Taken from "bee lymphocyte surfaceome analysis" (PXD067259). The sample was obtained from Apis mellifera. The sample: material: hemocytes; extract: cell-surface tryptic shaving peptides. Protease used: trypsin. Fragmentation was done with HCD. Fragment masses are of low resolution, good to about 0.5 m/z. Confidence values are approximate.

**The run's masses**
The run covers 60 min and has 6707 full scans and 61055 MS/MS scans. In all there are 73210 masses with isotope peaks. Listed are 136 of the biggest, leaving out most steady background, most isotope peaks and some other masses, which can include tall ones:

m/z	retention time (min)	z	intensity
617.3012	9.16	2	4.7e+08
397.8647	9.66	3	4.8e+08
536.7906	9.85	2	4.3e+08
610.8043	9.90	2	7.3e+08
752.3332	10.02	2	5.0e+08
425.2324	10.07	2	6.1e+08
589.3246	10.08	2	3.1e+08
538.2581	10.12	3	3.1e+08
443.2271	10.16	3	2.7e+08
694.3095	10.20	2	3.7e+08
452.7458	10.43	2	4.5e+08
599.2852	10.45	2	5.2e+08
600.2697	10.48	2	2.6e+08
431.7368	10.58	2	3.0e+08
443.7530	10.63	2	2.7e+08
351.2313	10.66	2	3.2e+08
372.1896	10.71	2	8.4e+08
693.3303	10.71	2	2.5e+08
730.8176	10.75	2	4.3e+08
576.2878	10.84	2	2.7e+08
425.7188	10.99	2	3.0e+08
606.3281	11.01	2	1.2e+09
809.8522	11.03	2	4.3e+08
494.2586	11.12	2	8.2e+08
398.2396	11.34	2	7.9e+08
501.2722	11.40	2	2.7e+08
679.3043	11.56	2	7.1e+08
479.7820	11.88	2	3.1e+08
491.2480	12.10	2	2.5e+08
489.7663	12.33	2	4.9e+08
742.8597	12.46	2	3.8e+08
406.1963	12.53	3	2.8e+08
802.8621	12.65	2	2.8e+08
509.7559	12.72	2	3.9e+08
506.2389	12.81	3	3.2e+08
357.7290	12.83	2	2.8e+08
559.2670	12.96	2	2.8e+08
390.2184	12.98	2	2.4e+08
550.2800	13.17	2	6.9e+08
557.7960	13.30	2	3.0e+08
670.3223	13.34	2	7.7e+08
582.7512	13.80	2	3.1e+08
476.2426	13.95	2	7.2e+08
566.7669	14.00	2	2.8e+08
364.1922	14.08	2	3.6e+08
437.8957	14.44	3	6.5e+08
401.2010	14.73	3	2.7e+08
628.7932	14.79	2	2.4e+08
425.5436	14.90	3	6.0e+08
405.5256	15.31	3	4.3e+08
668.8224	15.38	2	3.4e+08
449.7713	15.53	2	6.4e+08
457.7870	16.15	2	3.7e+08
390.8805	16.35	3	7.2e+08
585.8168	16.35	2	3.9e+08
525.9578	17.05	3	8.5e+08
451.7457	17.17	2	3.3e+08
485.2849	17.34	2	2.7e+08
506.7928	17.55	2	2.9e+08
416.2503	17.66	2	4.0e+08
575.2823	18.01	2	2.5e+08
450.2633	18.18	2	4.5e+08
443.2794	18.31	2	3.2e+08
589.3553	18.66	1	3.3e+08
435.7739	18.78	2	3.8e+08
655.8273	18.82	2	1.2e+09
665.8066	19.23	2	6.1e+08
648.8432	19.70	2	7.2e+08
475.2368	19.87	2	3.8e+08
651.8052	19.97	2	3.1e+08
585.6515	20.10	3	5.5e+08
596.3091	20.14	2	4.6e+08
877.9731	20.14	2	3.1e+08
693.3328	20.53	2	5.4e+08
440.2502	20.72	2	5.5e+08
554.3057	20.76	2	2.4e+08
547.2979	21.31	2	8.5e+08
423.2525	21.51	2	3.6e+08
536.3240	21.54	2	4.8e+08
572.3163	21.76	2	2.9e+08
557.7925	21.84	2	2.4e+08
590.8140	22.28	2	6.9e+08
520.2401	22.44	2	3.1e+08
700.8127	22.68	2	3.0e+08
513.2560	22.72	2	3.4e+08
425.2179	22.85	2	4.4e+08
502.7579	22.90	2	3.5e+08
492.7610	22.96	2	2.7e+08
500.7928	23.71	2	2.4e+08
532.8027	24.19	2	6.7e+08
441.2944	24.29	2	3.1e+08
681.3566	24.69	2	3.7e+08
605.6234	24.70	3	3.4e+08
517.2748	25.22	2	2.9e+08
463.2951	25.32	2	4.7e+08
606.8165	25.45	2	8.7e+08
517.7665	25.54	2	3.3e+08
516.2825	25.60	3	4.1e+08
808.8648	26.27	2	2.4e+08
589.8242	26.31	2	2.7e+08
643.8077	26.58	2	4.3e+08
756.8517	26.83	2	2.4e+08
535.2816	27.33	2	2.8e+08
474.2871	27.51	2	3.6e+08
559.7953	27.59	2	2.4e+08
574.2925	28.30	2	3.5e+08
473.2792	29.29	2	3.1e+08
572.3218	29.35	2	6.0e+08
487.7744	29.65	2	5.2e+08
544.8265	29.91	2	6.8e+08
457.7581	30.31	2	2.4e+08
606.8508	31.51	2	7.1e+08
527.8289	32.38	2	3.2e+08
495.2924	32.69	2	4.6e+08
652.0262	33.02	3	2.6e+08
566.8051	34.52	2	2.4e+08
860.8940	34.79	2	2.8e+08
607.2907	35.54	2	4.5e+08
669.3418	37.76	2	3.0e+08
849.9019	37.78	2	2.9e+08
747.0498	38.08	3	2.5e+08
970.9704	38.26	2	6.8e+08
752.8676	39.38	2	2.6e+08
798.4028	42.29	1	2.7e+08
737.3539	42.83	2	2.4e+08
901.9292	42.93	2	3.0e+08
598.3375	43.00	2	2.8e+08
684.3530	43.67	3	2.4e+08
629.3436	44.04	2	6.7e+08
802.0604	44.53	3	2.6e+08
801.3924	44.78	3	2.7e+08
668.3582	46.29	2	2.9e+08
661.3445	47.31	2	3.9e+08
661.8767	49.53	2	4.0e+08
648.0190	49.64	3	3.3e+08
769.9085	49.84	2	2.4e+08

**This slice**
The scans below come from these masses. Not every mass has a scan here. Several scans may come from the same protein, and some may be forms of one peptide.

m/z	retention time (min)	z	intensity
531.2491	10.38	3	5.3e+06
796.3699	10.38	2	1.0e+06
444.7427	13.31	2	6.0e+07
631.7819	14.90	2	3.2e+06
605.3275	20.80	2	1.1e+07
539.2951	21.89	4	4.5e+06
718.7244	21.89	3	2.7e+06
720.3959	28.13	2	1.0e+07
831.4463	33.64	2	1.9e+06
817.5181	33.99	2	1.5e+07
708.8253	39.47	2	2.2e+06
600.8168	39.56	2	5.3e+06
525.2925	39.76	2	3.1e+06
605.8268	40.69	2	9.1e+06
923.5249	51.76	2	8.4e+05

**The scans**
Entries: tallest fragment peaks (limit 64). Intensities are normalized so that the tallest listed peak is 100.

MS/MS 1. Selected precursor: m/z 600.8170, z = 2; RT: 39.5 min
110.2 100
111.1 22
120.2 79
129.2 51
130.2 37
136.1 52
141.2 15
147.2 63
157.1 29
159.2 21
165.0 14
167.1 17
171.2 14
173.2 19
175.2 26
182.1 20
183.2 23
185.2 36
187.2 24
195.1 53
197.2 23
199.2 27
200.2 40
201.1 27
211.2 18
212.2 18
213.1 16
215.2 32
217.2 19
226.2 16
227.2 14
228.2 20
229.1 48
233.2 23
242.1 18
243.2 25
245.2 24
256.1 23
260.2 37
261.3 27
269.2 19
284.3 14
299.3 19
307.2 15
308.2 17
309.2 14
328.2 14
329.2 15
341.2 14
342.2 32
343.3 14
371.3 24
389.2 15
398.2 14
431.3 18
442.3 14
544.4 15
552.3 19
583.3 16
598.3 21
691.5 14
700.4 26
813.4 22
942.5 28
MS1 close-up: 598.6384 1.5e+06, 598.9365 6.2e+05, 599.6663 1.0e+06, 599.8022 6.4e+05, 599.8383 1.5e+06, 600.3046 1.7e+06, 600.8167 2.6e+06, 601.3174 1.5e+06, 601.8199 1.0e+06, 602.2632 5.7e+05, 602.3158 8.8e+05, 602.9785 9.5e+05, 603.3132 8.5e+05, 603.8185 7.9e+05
Peptide candidates:
1) HGIEDFLEIK | 0.99
Protein: Succinate-semialdehyde dehydrogenase, mitochondrial (412305, A0A7M7R8U8)
Labelled peaks: 120.2 Imm-F; 129.2 y_1-H2O; 147.2 y_1; 167.1 a_2; 195.1 b_2; 242.1 y_2-H2O; 243.2 y_2-NH3; 260.2 y_2; 308.2 b_3; 371.3 y_3-H2O; 389.2 y_3; 552.3 b_5

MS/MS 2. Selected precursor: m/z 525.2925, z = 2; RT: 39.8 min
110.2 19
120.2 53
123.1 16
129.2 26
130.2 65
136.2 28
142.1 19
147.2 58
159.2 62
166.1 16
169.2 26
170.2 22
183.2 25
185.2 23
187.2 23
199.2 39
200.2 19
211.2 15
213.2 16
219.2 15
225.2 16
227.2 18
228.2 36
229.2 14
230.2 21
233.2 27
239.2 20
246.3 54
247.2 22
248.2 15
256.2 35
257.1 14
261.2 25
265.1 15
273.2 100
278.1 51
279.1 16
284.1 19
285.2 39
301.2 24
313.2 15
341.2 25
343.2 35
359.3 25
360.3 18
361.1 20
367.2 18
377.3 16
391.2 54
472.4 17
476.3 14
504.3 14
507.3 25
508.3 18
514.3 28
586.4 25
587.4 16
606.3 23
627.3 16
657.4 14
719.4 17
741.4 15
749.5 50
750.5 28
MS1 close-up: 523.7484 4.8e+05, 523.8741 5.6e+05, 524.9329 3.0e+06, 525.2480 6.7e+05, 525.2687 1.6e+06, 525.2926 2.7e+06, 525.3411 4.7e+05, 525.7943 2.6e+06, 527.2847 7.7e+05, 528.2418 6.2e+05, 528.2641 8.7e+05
Peptide candidates:
1) NWYNLIVK | 0.99
Protein: Succinate-semialdehyde dehydrogenase, mitochondrial (412305, A0A7M7R8U8)
Labelled peaks: 129.2 y_1-H2O; 130.2 y_1-NH3; 136.2 Imm-Y; 147.2 y_1; 159.2 Imm-W; 228.2 y_2-H2O; 246.3 y_2; 273.2 a_2; 284.1 b_2-NH3; 301.2 b_2; 359.3 y_3; 472.4 y_4; 586.4 y_5; 749.5 y_6; 750.5 y_6 isotope

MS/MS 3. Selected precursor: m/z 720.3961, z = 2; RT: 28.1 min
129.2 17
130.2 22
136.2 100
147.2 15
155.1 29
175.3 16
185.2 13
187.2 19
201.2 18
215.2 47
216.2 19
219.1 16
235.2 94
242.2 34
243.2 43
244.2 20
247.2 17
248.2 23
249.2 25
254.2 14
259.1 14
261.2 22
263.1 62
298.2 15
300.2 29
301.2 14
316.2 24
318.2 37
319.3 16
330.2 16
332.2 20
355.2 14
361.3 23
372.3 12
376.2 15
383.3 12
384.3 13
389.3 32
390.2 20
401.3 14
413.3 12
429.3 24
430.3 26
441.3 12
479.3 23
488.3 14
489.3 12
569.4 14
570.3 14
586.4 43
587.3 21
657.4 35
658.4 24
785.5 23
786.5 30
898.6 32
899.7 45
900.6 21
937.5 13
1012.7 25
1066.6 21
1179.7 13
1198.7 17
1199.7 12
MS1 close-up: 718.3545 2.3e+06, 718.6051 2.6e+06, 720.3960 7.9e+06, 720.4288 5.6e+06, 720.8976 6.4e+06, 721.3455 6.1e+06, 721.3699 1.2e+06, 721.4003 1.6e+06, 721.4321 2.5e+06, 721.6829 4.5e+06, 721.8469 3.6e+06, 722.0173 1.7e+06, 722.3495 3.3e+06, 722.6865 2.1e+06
Peptide candidates:
1) IEGEILQAPISNR | 0.99
Protein: Succinate-semialdehyde dehydrogenase, mitochondrial (412305, A0A7M7R8U8)
Labelled peaks: 175.3 y_1; 215.2 a_2; 243.2 b_2; 300.2 b_3; 376.2 y_3; 401.3 a_4; 429.3 b_4; 489.3 y_4; 569.4 y_5-NH3; 586.4 y_5; 587.3 y_5 isotope; 657.4 y_6; 785.5 y_7; 898.6 y_8; 1179.7 y_11-H2O

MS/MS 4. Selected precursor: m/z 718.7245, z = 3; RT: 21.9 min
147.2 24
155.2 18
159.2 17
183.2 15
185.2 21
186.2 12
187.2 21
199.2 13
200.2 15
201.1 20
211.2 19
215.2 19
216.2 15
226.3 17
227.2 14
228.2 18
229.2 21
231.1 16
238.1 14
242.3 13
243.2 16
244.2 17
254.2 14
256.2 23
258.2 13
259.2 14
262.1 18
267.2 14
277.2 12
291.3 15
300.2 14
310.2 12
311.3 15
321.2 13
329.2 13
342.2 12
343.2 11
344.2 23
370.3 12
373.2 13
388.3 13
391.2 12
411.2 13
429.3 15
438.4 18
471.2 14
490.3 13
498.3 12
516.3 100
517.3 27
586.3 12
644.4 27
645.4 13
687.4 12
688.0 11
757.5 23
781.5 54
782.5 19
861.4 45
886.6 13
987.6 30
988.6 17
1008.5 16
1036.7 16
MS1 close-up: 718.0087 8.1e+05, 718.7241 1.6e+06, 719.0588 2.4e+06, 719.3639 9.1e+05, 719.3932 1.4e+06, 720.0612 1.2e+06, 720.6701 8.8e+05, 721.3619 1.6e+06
Peptide candidates:
1) KPLVNTGAPGTMTELKPQGSK | 0.99
Protein: Eukaryotic translation initiation factor 3 subunit G (408386, A0A7M7R2L8)
Labelled peaks: 147.2 y_1; 226.3 b_2; 291.3 y_3; 311.3 a_3; 438.4 b_4; 498.3 y_5-H2O; 516.3 y_5; 517.3 y_5 isotope; 644.4 y_6; 645.4 y_6 isotope; 687.4 y_13²⁺; 757.5 y_7; 781.5 b_8; 782.5 b_8 isotope; 886.6 y_8; 987.6 y_9; 988.6 y_9 isotope; 1036.7 b_11

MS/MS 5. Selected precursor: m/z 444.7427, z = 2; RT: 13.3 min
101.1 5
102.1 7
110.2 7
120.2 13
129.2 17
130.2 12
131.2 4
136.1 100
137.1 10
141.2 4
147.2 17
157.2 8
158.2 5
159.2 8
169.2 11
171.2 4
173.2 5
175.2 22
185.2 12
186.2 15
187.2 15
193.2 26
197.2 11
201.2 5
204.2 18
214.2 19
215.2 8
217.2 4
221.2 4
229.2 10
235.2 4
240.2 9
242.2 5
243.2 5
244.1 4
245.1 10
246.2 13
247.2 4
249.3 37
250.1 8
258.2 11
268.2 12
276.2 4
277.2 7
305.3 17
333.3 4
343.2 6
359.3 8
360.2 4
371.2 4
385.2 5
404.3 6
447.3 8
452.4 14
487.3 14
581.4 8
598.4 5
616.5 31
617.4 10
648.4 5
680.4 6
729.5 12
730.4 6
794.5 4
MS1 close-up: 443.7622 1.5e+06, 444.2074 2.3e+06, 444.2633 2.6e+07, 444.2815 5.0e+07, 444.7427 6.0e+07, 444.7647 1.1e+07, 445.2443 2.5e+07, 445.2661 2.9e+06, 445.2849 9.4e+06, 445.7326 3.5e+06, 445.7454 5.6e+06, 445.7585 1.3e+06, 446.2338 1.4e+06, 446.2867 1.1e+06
Peptide candidates: unknown

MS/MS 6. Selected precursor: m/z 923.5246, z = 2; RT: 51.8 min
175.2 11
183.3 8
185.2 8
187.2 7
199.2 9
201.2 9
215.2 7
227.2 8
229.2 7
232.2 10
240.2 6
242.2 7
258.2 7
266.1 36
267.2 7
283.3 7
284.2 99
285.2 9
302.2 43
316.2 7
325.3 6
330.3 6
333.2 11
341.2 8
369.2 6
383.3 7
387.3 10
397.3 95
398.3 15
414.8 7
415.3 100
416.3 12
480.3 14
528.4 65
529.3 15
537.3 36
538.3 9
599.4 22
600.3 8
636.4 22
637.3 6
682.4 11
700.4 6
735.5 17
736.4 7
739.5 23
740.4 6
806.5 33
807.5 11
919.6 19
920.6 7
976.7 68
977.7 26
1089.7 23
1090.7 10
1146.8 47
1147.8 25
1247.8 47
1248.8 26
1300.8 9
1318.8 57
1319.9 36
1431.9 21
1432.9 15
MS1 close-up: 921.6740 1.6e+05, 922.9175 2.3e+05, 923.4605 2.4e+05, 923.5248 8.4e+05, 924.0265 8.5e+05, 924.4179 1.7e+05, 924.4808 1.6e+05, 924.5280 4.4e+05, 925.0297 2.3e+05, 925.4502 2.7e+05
Peptide candidates:
1) (ac)-ASTLIATGLGLAVVGFTGR | 0.99
Protein: Mitochondrial import inner membrane translocase subunit TIM14 isoform X1 (726653, A0A7M7GWQ1)
Labelled peaks: 175.2 y_1; 183.3 b_2-H2O; 201.2 b_2; 215.2 y_2-NH3; 232.2 y_2; 284.2 b_3-H2O; 302.2 b_3; 316.2 y_3-NH3; 333.2 y_3; 387.3 a_4; 397.3 b_4-H2O; 398.3 b_4-H2O isotope; 415.3 b_4; 416.3 b_4 isotope; 480.3 y_4; 528.4 b_5; 529.3 b_5 isotope; 537.3 y_5; 538.3 y_5 isotope; 599.4 b_6; 600.3 b_6 isotope; 636.4 y_6; 637.3 y_6 isotope; 682.4 b_7-H2O; 700.4 b_7; 735.5 y_7; 736.4 y_7 isotope; 739.5 b_8-H2O; 740.4 b_8-H2O isotope; 806.5 y_8; 807.5 y_8 isotope; 919.6 y_9; 920.6 y_9 isotope; 976.7 y_10; 977.7 y_10 isotope; 1089.7 y_11; 1090.7 y_11 isotope; 1146.8 y_12; 1147.8 y_12 isotope; 1247.8 y_13; 1248.8 y_13 isotope; 1300.8 y_14-H2O; 1318.8 y_14; 1319.9 y_14 isotope; 1431.9 y_15; 1432.9 y_15 isotope

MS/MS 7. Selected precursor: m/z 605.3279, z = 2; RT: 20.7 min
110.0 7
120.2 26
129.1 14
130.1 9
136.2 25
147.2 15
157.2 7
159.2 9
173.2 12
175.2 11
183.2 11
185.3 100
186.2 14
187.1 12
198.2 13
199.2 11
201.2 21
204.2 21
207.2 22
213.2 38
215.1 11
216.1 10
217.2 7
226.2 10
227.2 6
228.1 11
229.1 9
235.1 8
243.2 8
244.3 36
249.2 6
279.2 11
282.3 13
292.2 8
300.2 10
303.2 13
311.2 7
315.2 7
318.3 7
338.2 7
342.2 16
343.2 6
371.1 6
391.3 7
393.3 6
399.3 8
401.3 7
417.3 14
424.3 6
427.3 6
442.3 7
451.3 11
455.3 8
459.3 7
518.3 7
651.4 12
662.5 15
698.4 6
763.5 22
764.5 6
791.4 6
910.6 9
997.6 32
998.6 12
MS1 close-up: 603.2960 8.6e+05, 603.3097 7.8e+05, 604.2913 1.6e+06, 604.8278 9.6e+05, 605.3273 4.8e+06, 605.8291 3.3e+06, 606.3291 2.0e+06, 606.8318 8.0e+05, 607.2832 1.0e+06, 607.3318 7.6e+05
Peptide candidates:
1) VLSFTGSTNVGK | 0.99
Protein: Succinate-semialdehyde dehydrogenase, mitochondrial (412305, A0A7M7R8U8)
Labelled peaks: 120.2 Imm-F; 129.1 y_1-H2O; 147.2 y_1; 185.3 a_2; 204.2 y_2; 213.2 b_2; 282.3 b_3-H2O; 300.2 b_3; 303.2 y_3; 399.3 y_4-H2O; 417.3 y_4; 518.3 y_5; 662.5 y_7; 763.5 y_8; 764.5 y_8 isotope; 910.6 y_9; 997.6 y_10; 998.6 y_10 isotope

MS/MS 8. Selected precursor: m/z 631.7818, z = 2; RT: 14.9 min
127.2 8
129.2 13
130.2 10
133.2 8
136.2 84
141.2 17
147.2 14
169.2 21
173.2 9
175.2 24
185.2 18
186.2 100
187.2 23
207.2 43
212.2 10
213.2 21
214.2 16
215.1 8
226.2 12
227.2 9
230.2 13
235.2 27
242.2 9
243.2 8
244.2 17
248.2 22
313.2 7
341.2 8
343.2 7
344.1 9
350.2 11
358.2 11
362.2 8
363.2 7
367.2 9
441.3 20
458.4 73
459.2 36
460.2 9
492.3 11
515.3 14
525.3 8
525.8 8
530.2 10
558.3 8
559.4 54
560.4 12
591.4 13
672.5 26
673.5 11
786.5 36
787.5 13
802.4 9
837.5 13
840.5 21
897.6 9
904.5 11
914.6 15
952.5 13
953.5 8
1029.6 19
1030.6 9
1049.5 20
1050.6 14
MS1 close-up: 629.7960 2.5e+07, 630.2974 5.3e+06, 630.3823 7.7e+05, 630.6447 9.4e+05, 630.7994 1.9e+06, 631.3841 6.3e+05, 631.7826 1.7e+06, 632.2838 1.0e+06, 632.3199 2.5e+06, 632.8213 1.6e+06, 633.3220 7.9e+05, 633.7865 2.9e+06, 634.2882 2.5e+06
Peptide candidates:
1) NVPDMDVEDTK | 0.99
Protein: Succinate-semialdehyde dehydrogenase, mitochondrial (412305, A0A7M7R8U8)
Labelled peaks: 129.2 y_1-H2O; 147.2 y_1; 186.2 a_2; 230.2 y_2-H2O; 248.2 y_2; 492.3 y_4; 525.3 y_9²⁺; 591.4 y_5; 672.5 b_6; 673.5 b_6 isotope; 837.5 y_7; 952.5 y_8; 953.5 y_8 isotope; 1049.5 y_9; 1050.6 y_9 isotope

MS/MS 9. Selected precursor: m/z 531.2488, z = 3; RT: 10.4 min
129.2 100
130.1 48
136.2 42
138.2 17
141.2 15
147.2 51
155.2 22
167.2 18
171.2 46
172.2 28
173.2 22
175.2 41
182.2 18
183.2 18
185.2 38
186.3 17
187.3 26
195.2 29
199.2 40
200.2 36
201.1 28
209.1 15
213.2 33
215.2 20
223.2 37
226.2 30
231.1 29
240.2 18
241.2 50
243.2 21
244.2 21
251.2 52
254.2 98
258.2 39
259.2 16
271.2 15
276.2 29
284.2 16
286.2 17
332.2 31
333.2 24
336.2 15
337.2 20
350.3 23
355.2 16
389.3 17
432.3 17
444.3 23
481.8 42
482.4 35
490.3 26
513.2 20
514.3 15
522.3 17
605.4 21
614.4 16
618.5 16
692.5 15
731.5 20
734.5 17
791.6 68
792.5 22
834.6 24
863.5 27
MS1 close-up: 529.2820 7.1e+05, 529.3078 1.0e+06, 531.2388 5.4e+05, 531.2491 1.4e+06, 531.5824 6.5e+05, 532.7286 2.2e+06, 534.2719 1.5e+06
Peptide candidates:
1) EEENKVEEDTLEK | 0.99
Protein: Eukaryotic translation initiation factor 3 subunit G (408386, A0A7M7R2L8)
Labelled peaks: 129.2 y_1-H2O; 147.2 y_1; 231.1 a_2; 276.2 y_2; 389.3 y_3; 432.3 y_7²⁺; 481.8 y_8²⁺; 490.3 y_4; 605.4 y_5; 734.5 y_6; 863.5 y_7

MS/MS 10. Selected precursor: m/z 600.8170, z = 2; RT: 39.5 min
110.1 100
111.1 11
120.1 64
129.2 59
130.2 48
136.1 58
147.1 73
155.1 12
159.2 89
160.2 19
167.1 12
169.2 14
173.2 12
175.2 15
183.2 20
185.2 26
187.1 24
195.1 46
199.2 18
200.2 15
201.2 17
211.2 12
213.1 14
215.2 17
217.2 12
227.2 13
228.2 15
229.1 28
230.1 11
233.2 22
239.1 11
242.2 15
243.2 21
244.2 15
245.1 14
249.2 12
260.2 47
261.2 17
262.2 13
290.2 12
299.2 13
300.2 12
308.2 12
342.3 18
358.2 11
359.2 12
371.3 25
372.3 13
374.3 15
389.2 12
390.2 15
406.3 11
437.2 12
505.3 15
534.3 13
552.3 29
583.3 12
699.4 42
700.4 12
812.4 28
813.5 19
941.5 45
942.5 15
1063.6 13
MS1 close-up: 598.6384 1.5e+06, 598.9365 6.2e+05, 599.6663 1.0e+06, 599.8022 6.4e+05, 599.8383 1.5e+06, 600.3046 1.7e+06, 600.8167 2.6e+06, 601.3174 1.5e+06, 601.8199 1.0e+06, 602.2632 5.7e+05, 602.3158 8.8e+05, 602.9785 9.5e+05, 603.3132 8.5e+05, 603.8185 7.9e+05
Same precursor as scan 1 and at about the same time. Recurring here: scan 1's b_2, b_3, b_5, y_1, y_2 and y_3.
Peptide candidates:
1) HGIEDFLEIK | 0.99
Protein: Succinate-semialdehyde dehydrogenase, mitochondrial (412305, A0A7M7R8U8)
Labelled peaks: 120.1 Imm-F; 129.2 y_1-H2O; 147.1 y_1; 167.1 a_2; 195.1 b_2; 242.2 y_2-H2O; 243.2 y_2-NH3; 260.2 y_2; 290.2 b_3-H2O; 308.2 b_3; 371.3 y_3-H2O; 389.2 y_3; 437.2 b_4; 534.3 b_5-H2O; 552.3 b_5; 699.4 b_6; 700.4 b_6 isotope; 812.4 b_7; 941.5 b_8; 942.5 b_8 isotope; 1063.6 y_9

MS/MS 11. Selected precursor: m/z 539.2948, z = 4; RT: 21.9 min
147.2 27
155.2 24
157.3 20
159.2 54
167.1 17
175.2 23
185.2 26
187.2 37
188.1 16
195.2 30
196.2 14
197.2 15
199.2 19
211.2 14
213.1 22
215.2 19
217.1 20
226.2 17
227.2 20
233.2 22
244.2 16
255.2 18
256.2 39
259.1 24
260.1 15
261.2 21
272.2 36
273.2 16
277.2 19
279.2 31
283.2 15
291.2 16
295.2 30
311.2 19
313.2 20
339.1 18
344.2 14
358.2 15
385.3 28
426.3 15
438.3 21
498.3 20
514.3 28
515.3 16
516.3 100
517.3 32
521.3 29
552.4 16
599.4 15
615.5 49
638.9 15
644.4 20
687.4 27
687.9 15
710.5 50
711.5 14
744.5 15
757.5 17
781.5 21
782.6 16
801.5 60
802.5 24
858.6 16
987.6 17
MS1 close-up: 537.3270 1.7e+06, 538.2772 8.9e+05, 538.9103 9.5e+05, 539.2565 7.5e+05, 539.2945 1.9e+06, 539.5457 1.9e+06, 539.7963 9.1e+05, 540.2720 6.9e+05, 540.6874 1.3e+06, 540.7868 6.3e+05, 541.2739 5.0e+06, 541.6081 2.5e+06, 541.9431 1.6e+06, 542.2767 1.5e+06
Same neutral mass as scan 4, in a different charge state and at about the same time. Recurring here: that scan's b_8, y_1, y_3, y_5, y_6, y_7, y_9 and y_13²⁺.
Peptide candidates:
1) KPLVNTGAPGTMTELKPQGSK | 0.99
Protein: Eukaryotic translation initiation factor 3 subunit G (408386, A0A7M7R2L8)
Labelled peaks: 147.2 y_1; 226.2 b_2; 291.2 y_3; 311.2 a_3; 339.1 b_3; 438.3 b_4; 498.3 y_5-H2O; 516.3 y_5; 517.3 y_5 isotope; 552.4 b_5; 638.9 y_12²⁺; 644.4 y_6; 687.4 y_13²⁺; 710.5 b_7; 711.5 b_7 isotope; 757.5 y_7; 781.5 b_8; 987.6 y_9

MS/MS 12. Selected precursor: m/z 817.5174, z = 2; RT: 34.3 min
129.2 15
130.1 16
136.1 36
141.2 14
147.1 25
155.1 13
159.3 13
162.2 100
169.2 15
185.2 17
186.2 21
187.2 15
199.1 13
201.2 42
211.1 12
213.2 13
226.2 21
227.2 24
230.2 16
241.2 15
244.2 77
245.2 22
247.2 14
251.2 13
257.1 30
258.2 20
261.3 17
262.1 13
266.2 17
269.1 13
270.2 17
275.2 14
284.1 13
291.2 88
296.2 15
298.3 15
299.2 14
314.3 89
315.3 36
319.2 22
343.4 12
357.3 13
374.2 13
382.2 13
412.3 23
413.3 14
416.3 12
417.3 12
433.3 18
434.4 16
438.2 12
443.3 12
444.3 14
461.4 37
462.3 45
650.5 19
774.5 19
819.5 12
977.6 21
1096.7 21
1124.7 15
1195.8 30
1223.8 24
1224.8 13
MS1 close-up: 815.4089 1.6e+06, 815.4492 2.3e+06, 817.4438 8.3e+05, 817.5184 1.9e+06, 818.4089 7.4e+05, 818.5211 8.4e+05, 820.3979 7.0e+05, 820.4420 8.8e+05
Peptide candidates: no confident match

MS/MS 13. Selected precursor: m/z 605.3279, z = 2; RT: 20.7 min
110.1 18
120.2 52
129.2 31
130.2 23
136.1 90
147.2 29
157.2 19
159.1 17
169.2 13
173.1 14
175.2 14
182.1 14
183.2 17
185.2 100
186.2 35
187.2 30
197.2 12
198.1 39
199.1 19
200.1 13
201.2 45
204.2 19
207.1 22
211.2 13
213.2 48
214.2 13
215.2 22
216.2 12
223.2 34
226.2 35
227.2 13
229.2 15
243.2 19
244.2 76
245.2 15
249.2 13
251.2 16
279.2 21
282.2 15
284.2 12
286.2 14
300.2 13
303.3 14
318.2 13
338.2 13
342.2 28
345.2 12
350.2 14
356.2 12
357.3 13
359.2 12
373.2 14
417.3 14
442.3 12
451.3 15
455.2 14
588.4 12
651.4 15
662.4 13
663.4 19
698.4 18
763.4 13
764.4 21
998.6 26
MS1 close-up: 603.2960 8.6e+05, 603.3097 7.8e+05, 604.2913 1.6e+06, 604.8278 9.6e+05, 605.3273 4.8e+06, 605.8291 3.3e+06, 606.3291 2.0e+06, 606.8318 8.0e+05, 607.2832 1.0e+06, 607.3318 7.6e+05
The same precursor as scan 7 and at about the same time. Shared peaks include scan 7's b_2, b_3, y_1, y_2, y_3, y_4, y_7 and y_8.
Peptide candidates:
1) VLSFTGSTNVGK | 0.99
Protein: Succinate-semialdehyde dehydrogenase, mitochondrial (412305, A0A7M7R8U8)
Labelled peaks: 120.2 Imm-F; 129.2 y_1-H2O; 147.2 y_1; 185.2 a_2; 204.2 y_2; 213.2 b_2; 282.2 b_3-H2O; 286.2 y_3-NH3; 300.2 b_3; 303.3 y_3; 417.3 y_4; 662.4 y_7; 763.4 y_8

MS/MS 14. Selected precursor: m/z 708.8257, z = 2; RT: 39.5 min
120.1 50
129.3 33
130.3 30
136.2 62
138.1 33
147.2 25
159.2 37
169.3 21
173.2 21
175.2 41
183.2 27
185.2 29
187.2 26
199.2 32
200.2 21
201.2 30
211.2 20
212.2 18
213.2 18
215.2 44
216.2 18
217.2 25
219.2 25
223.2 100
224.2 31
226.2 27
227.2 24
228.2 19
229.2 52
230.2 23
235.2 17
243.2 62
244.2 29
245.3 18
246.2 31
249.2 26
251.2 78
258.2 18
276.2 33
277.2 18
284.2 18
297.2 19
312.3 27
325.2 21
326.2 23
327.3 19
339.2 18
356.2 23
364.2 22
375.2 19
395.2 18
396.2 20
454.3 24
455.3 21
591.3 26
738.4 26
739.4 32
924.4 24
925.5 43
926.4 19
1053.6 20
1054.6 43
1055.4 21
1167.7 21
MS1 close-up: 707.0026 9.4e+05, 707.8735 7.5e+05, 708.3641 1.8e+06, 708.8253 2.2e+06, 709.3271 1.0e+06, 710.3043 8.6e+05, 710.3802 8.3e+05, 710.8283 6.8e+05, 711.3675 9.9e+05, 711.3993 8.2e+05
Peptide candidates:
1) SYIEWFSEEAR | 0.99
Protein: Succinate-semialdehyde dehydrogenase, mitochondrial (412305, A0A7M7R8U8)
Labelled peaks: 120.1 Imm-F; 136.2 Imm-Y; 159.2 Imm-W; 175.2 y_1; 223.2 a_2; 246.2 y_2; 251.2 b_2; 364.2 b_3; 375.2 y_3; 591.3 y_5; 738.4 y_6; 924.4 y_7; 1053.6 y_8

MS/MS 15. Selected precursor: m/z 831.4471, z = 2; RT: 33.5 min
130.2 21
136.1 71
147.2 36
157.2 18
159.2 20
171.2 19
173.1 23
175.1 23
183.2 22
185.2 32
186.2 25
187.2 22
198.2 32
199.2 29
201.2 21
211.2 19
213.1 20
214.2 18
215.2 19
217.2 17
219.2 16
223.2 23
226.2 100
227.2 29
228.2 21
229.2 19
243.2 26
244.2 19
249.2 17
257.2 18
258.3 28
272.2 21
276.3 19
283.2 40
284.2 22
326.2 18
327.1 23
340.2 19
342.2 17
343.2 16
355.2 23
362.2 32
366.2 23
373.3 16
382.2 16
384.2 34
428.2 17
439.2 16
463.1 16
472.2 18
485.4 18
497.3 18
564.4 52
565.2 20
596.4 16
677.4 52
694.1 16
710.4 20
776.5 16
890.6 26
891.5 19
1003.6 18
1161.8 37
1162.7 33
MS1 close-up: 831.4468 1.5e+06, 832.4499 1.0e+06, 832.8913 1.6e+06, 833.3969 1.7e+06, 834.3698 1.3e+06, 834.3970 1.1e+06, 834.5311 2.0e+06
Peptide candidates:
1) AGFPQGTINVITTSQK | 0.99
Protein: Succinate-semialdehyde dehydrogenase, mitochondrial (412305, A0A7M7R8U8)
Labelled peaks: 147.2 y_1; 257.2 y_2-H2O; 258.3 b_3-H2O or y_2-NH3; 276.3 b_3; 355.2 b_4-H2O; 362.2 y_3; 373.3 b_4; 564.4 y_5; 565.2 y_5 isotope; 677.4 y_6; 694.1 y_13²⁺; 776.5 y_7; 890.6 y_8; 1003.6 y_9; 1161.8 y_11; 1162.7 y_11 isotope

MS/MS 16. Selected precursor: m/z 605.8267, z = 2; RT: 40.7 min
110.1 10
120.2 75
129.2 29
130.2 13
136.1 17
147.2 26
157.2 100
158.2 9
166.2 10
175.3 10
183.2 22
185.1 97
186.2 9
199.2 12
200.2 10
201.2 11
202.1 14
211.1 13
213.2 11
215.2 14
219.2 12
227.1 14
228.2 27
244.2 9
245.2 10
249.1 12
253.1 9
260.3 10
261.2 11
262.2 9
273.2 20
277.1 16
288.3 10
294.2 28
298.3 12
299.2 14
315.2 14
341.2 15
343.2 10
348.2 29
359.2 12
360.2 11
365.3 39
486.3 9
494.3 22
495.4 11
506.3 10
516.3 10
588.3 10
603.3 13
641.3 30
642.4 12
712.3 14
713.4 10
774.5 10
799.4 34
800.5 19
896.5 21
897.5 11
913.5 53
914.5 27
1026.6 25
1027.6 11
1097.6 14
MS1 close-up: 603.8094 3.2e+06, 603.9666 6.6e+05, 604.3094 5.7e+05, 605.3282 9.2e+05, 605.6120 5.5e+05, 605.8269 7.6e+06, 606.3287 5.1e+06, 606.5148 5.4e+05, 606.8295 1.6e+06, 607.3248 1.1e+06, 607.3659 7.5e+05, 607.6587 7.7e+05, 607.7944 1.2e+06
Peptide candidates:
1) LAINSAFEAFK | 0.99
Protein: Succinate-semialdehyde dehydrogenase, mitochondrial (412305, A0A7M7R8U8)
Labelled peaks: 120.2 Imm-F; 129.2 y_1-H2O; 147.2 y_1; 157.2 a_2; 185.1 b_2; 277.1 y_2-NH3; 294.2 y_2; 298.3 b_3; 365.3 y_3; 494.3 y_4; 641.3 y_5; 642.4 y_5 isotope; 712.3 y_6; 799.4 y_7; 800.5 y_7 isotope; 913.5 y_8; 914.5 y_8 isotope; 1026.6 y_9; 1027.6 y_9 isotope; 1097.6 y_10

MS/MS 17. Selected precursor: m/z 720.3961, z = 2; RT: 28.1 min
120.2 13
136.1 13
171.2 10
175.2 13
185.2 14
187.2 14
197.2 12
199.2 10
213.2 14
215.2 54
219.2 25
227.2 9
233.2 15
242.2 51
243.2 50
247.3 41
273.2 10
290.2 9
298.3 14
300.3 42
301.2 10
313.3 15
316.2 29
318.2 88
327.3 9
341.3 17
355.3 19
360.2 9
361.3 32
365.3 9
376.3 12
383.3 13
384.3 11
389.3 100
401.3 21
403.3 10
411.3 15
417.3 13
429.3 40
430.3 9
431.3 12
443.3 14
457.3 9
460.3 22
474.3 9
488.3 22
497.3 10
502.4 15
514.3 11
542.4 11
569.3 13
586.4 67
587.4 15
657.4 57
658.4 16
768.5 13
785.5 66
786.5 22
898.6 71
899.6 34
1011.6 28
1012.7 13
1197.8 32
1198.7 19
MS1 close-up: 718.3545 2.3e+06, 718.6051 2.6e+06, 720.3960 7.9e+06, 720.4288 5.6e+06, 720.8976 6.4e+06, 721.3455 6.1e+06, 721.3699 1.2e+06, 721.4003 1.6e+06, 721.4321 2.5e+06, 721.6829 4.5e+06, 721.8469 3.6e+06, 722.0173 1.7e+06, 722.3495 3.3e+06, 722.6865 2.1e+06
Same precursor as scan 3 and at about the same time. Recurring here: that scan's b_3, b_4, y_1, y_3, y_5, y_6, y_7 and y_8.
Peptide candidates:
1) IEGEILQAPISNR | 0.99
Protein: Succinate-semialdehyde dehydrogenase, mitochondrial (412305, A0A7M7R8U8)
Labelled peaks: 175.2 y_1; 215.2 a_2; 300.3 b_3; 376.3 y_3; 401.3 a_4; 411.3 b_4-H2O; 429.3 b_4; 430.3 b_4 isotope; 514.3 a_5; 542.4 b_5; 569.3 y_5-NH3; 586.4 y_5; 587.4 y_5 isotope; 657.4 y_6; 658.4 y_6 isotope; 768.5 y_7-NH3; 785.5 y_7; 786.5 y_7 isotope; 898.6 y_8; 899.6 y_8 isotope; 1011.6 y_9; 1012.7 y_9 isotope; 1197.8 y_11; 1198.7 y_11 isotope

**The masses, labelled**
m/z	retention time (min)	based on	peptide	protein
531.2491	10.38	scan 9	EEENKVEEDTLEK	Eukaryotic translation initiation factor 3 subunit G (A0A7M7R2L8)
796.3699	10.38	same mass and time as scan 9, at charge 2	EEENKVEEDTLEK	Eukaryotic translation initiation factor 3 subunit G (A0A7M7R2L8)
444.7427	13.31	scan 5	unknown	-
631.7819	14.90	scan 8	NVPDMDVEDTK	Succinate-semialdehyde dehydrogenase, mitochondrial (A0A7M7R8U8)
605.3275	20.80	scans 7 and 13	VLSFTGSTNVGK	Succinate-semialdehyde dehydrogenase, mitochondrial (A0A7M7R8U8)
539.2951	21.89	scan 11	KPLVNTGAPGTMTELKPQGSK	Eukaryotic translation initiation factor 3 subunit G (A0A7M7R2L8)
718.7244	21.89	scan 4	KPLVNTGAPGTMTELKPQGSK	Eukaryotic translation initiation factor 3 subunit G (A0A7M7R2L8)
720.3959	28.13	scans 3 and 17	IEGEILQAPISNR	Succinate-semialdehyde dehydrogenase, mitochondrial (A0A7M7R8U8)
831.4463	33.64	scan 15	AGFPQGTINVITTSQK	Succinate-semialdehyde dehydrogenase, mitochondrial (A0A7M7R8U8)
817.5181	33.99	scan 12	unknown	-
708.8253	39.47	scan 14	SYIEWFSEEAR	Succinate-semialdehyde dehydrogenase, mitochondrial (A0A7M7R8U8)
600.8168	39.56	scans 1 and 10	HGIEDFLEIK	Succinate-semialdehyde dehydrogenase, mitochondrial (A0A7M7R8U8)
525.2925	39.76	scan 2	NWYNLIVK	Succinate-semialdehyde dehydrogenase, mitochondrial (A0A7M7R8U8)
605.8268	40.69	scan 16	LAINSAFEAFK	Succinate-semialdehyde dehydrogenase, mitochondrial (A0A7M7R8U8)
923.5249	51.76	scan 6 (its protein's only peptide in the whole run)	(ac)-ASTLIATGLGLAVVGFTGR	Mitochondrial import inner membrane translocase subunit TIM14 isoform X1 (A0A7M7GWQ1) (rests on one peptide)

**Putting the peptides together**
- Scans 1, 2, 3, 7, 8, 10, 13, 14, 15, 16 and 17: 8 peptides of Succinate-semialdehyde dehydrogenase, mitochondrial (412305, A0A7M7R8U8). These scans cover residues 54-75, 91-98, 127-137, 139-151, 212-227, 244-255 and 485-494 of its 503 residues.
- Scans 4, 9 and 11: 2 peptides of Eukaryotic translation initiation factor 3 subunit G (408386, A0A7M7R2L8). These scans cover residues 103-115 and 156-176 of its 285 residues.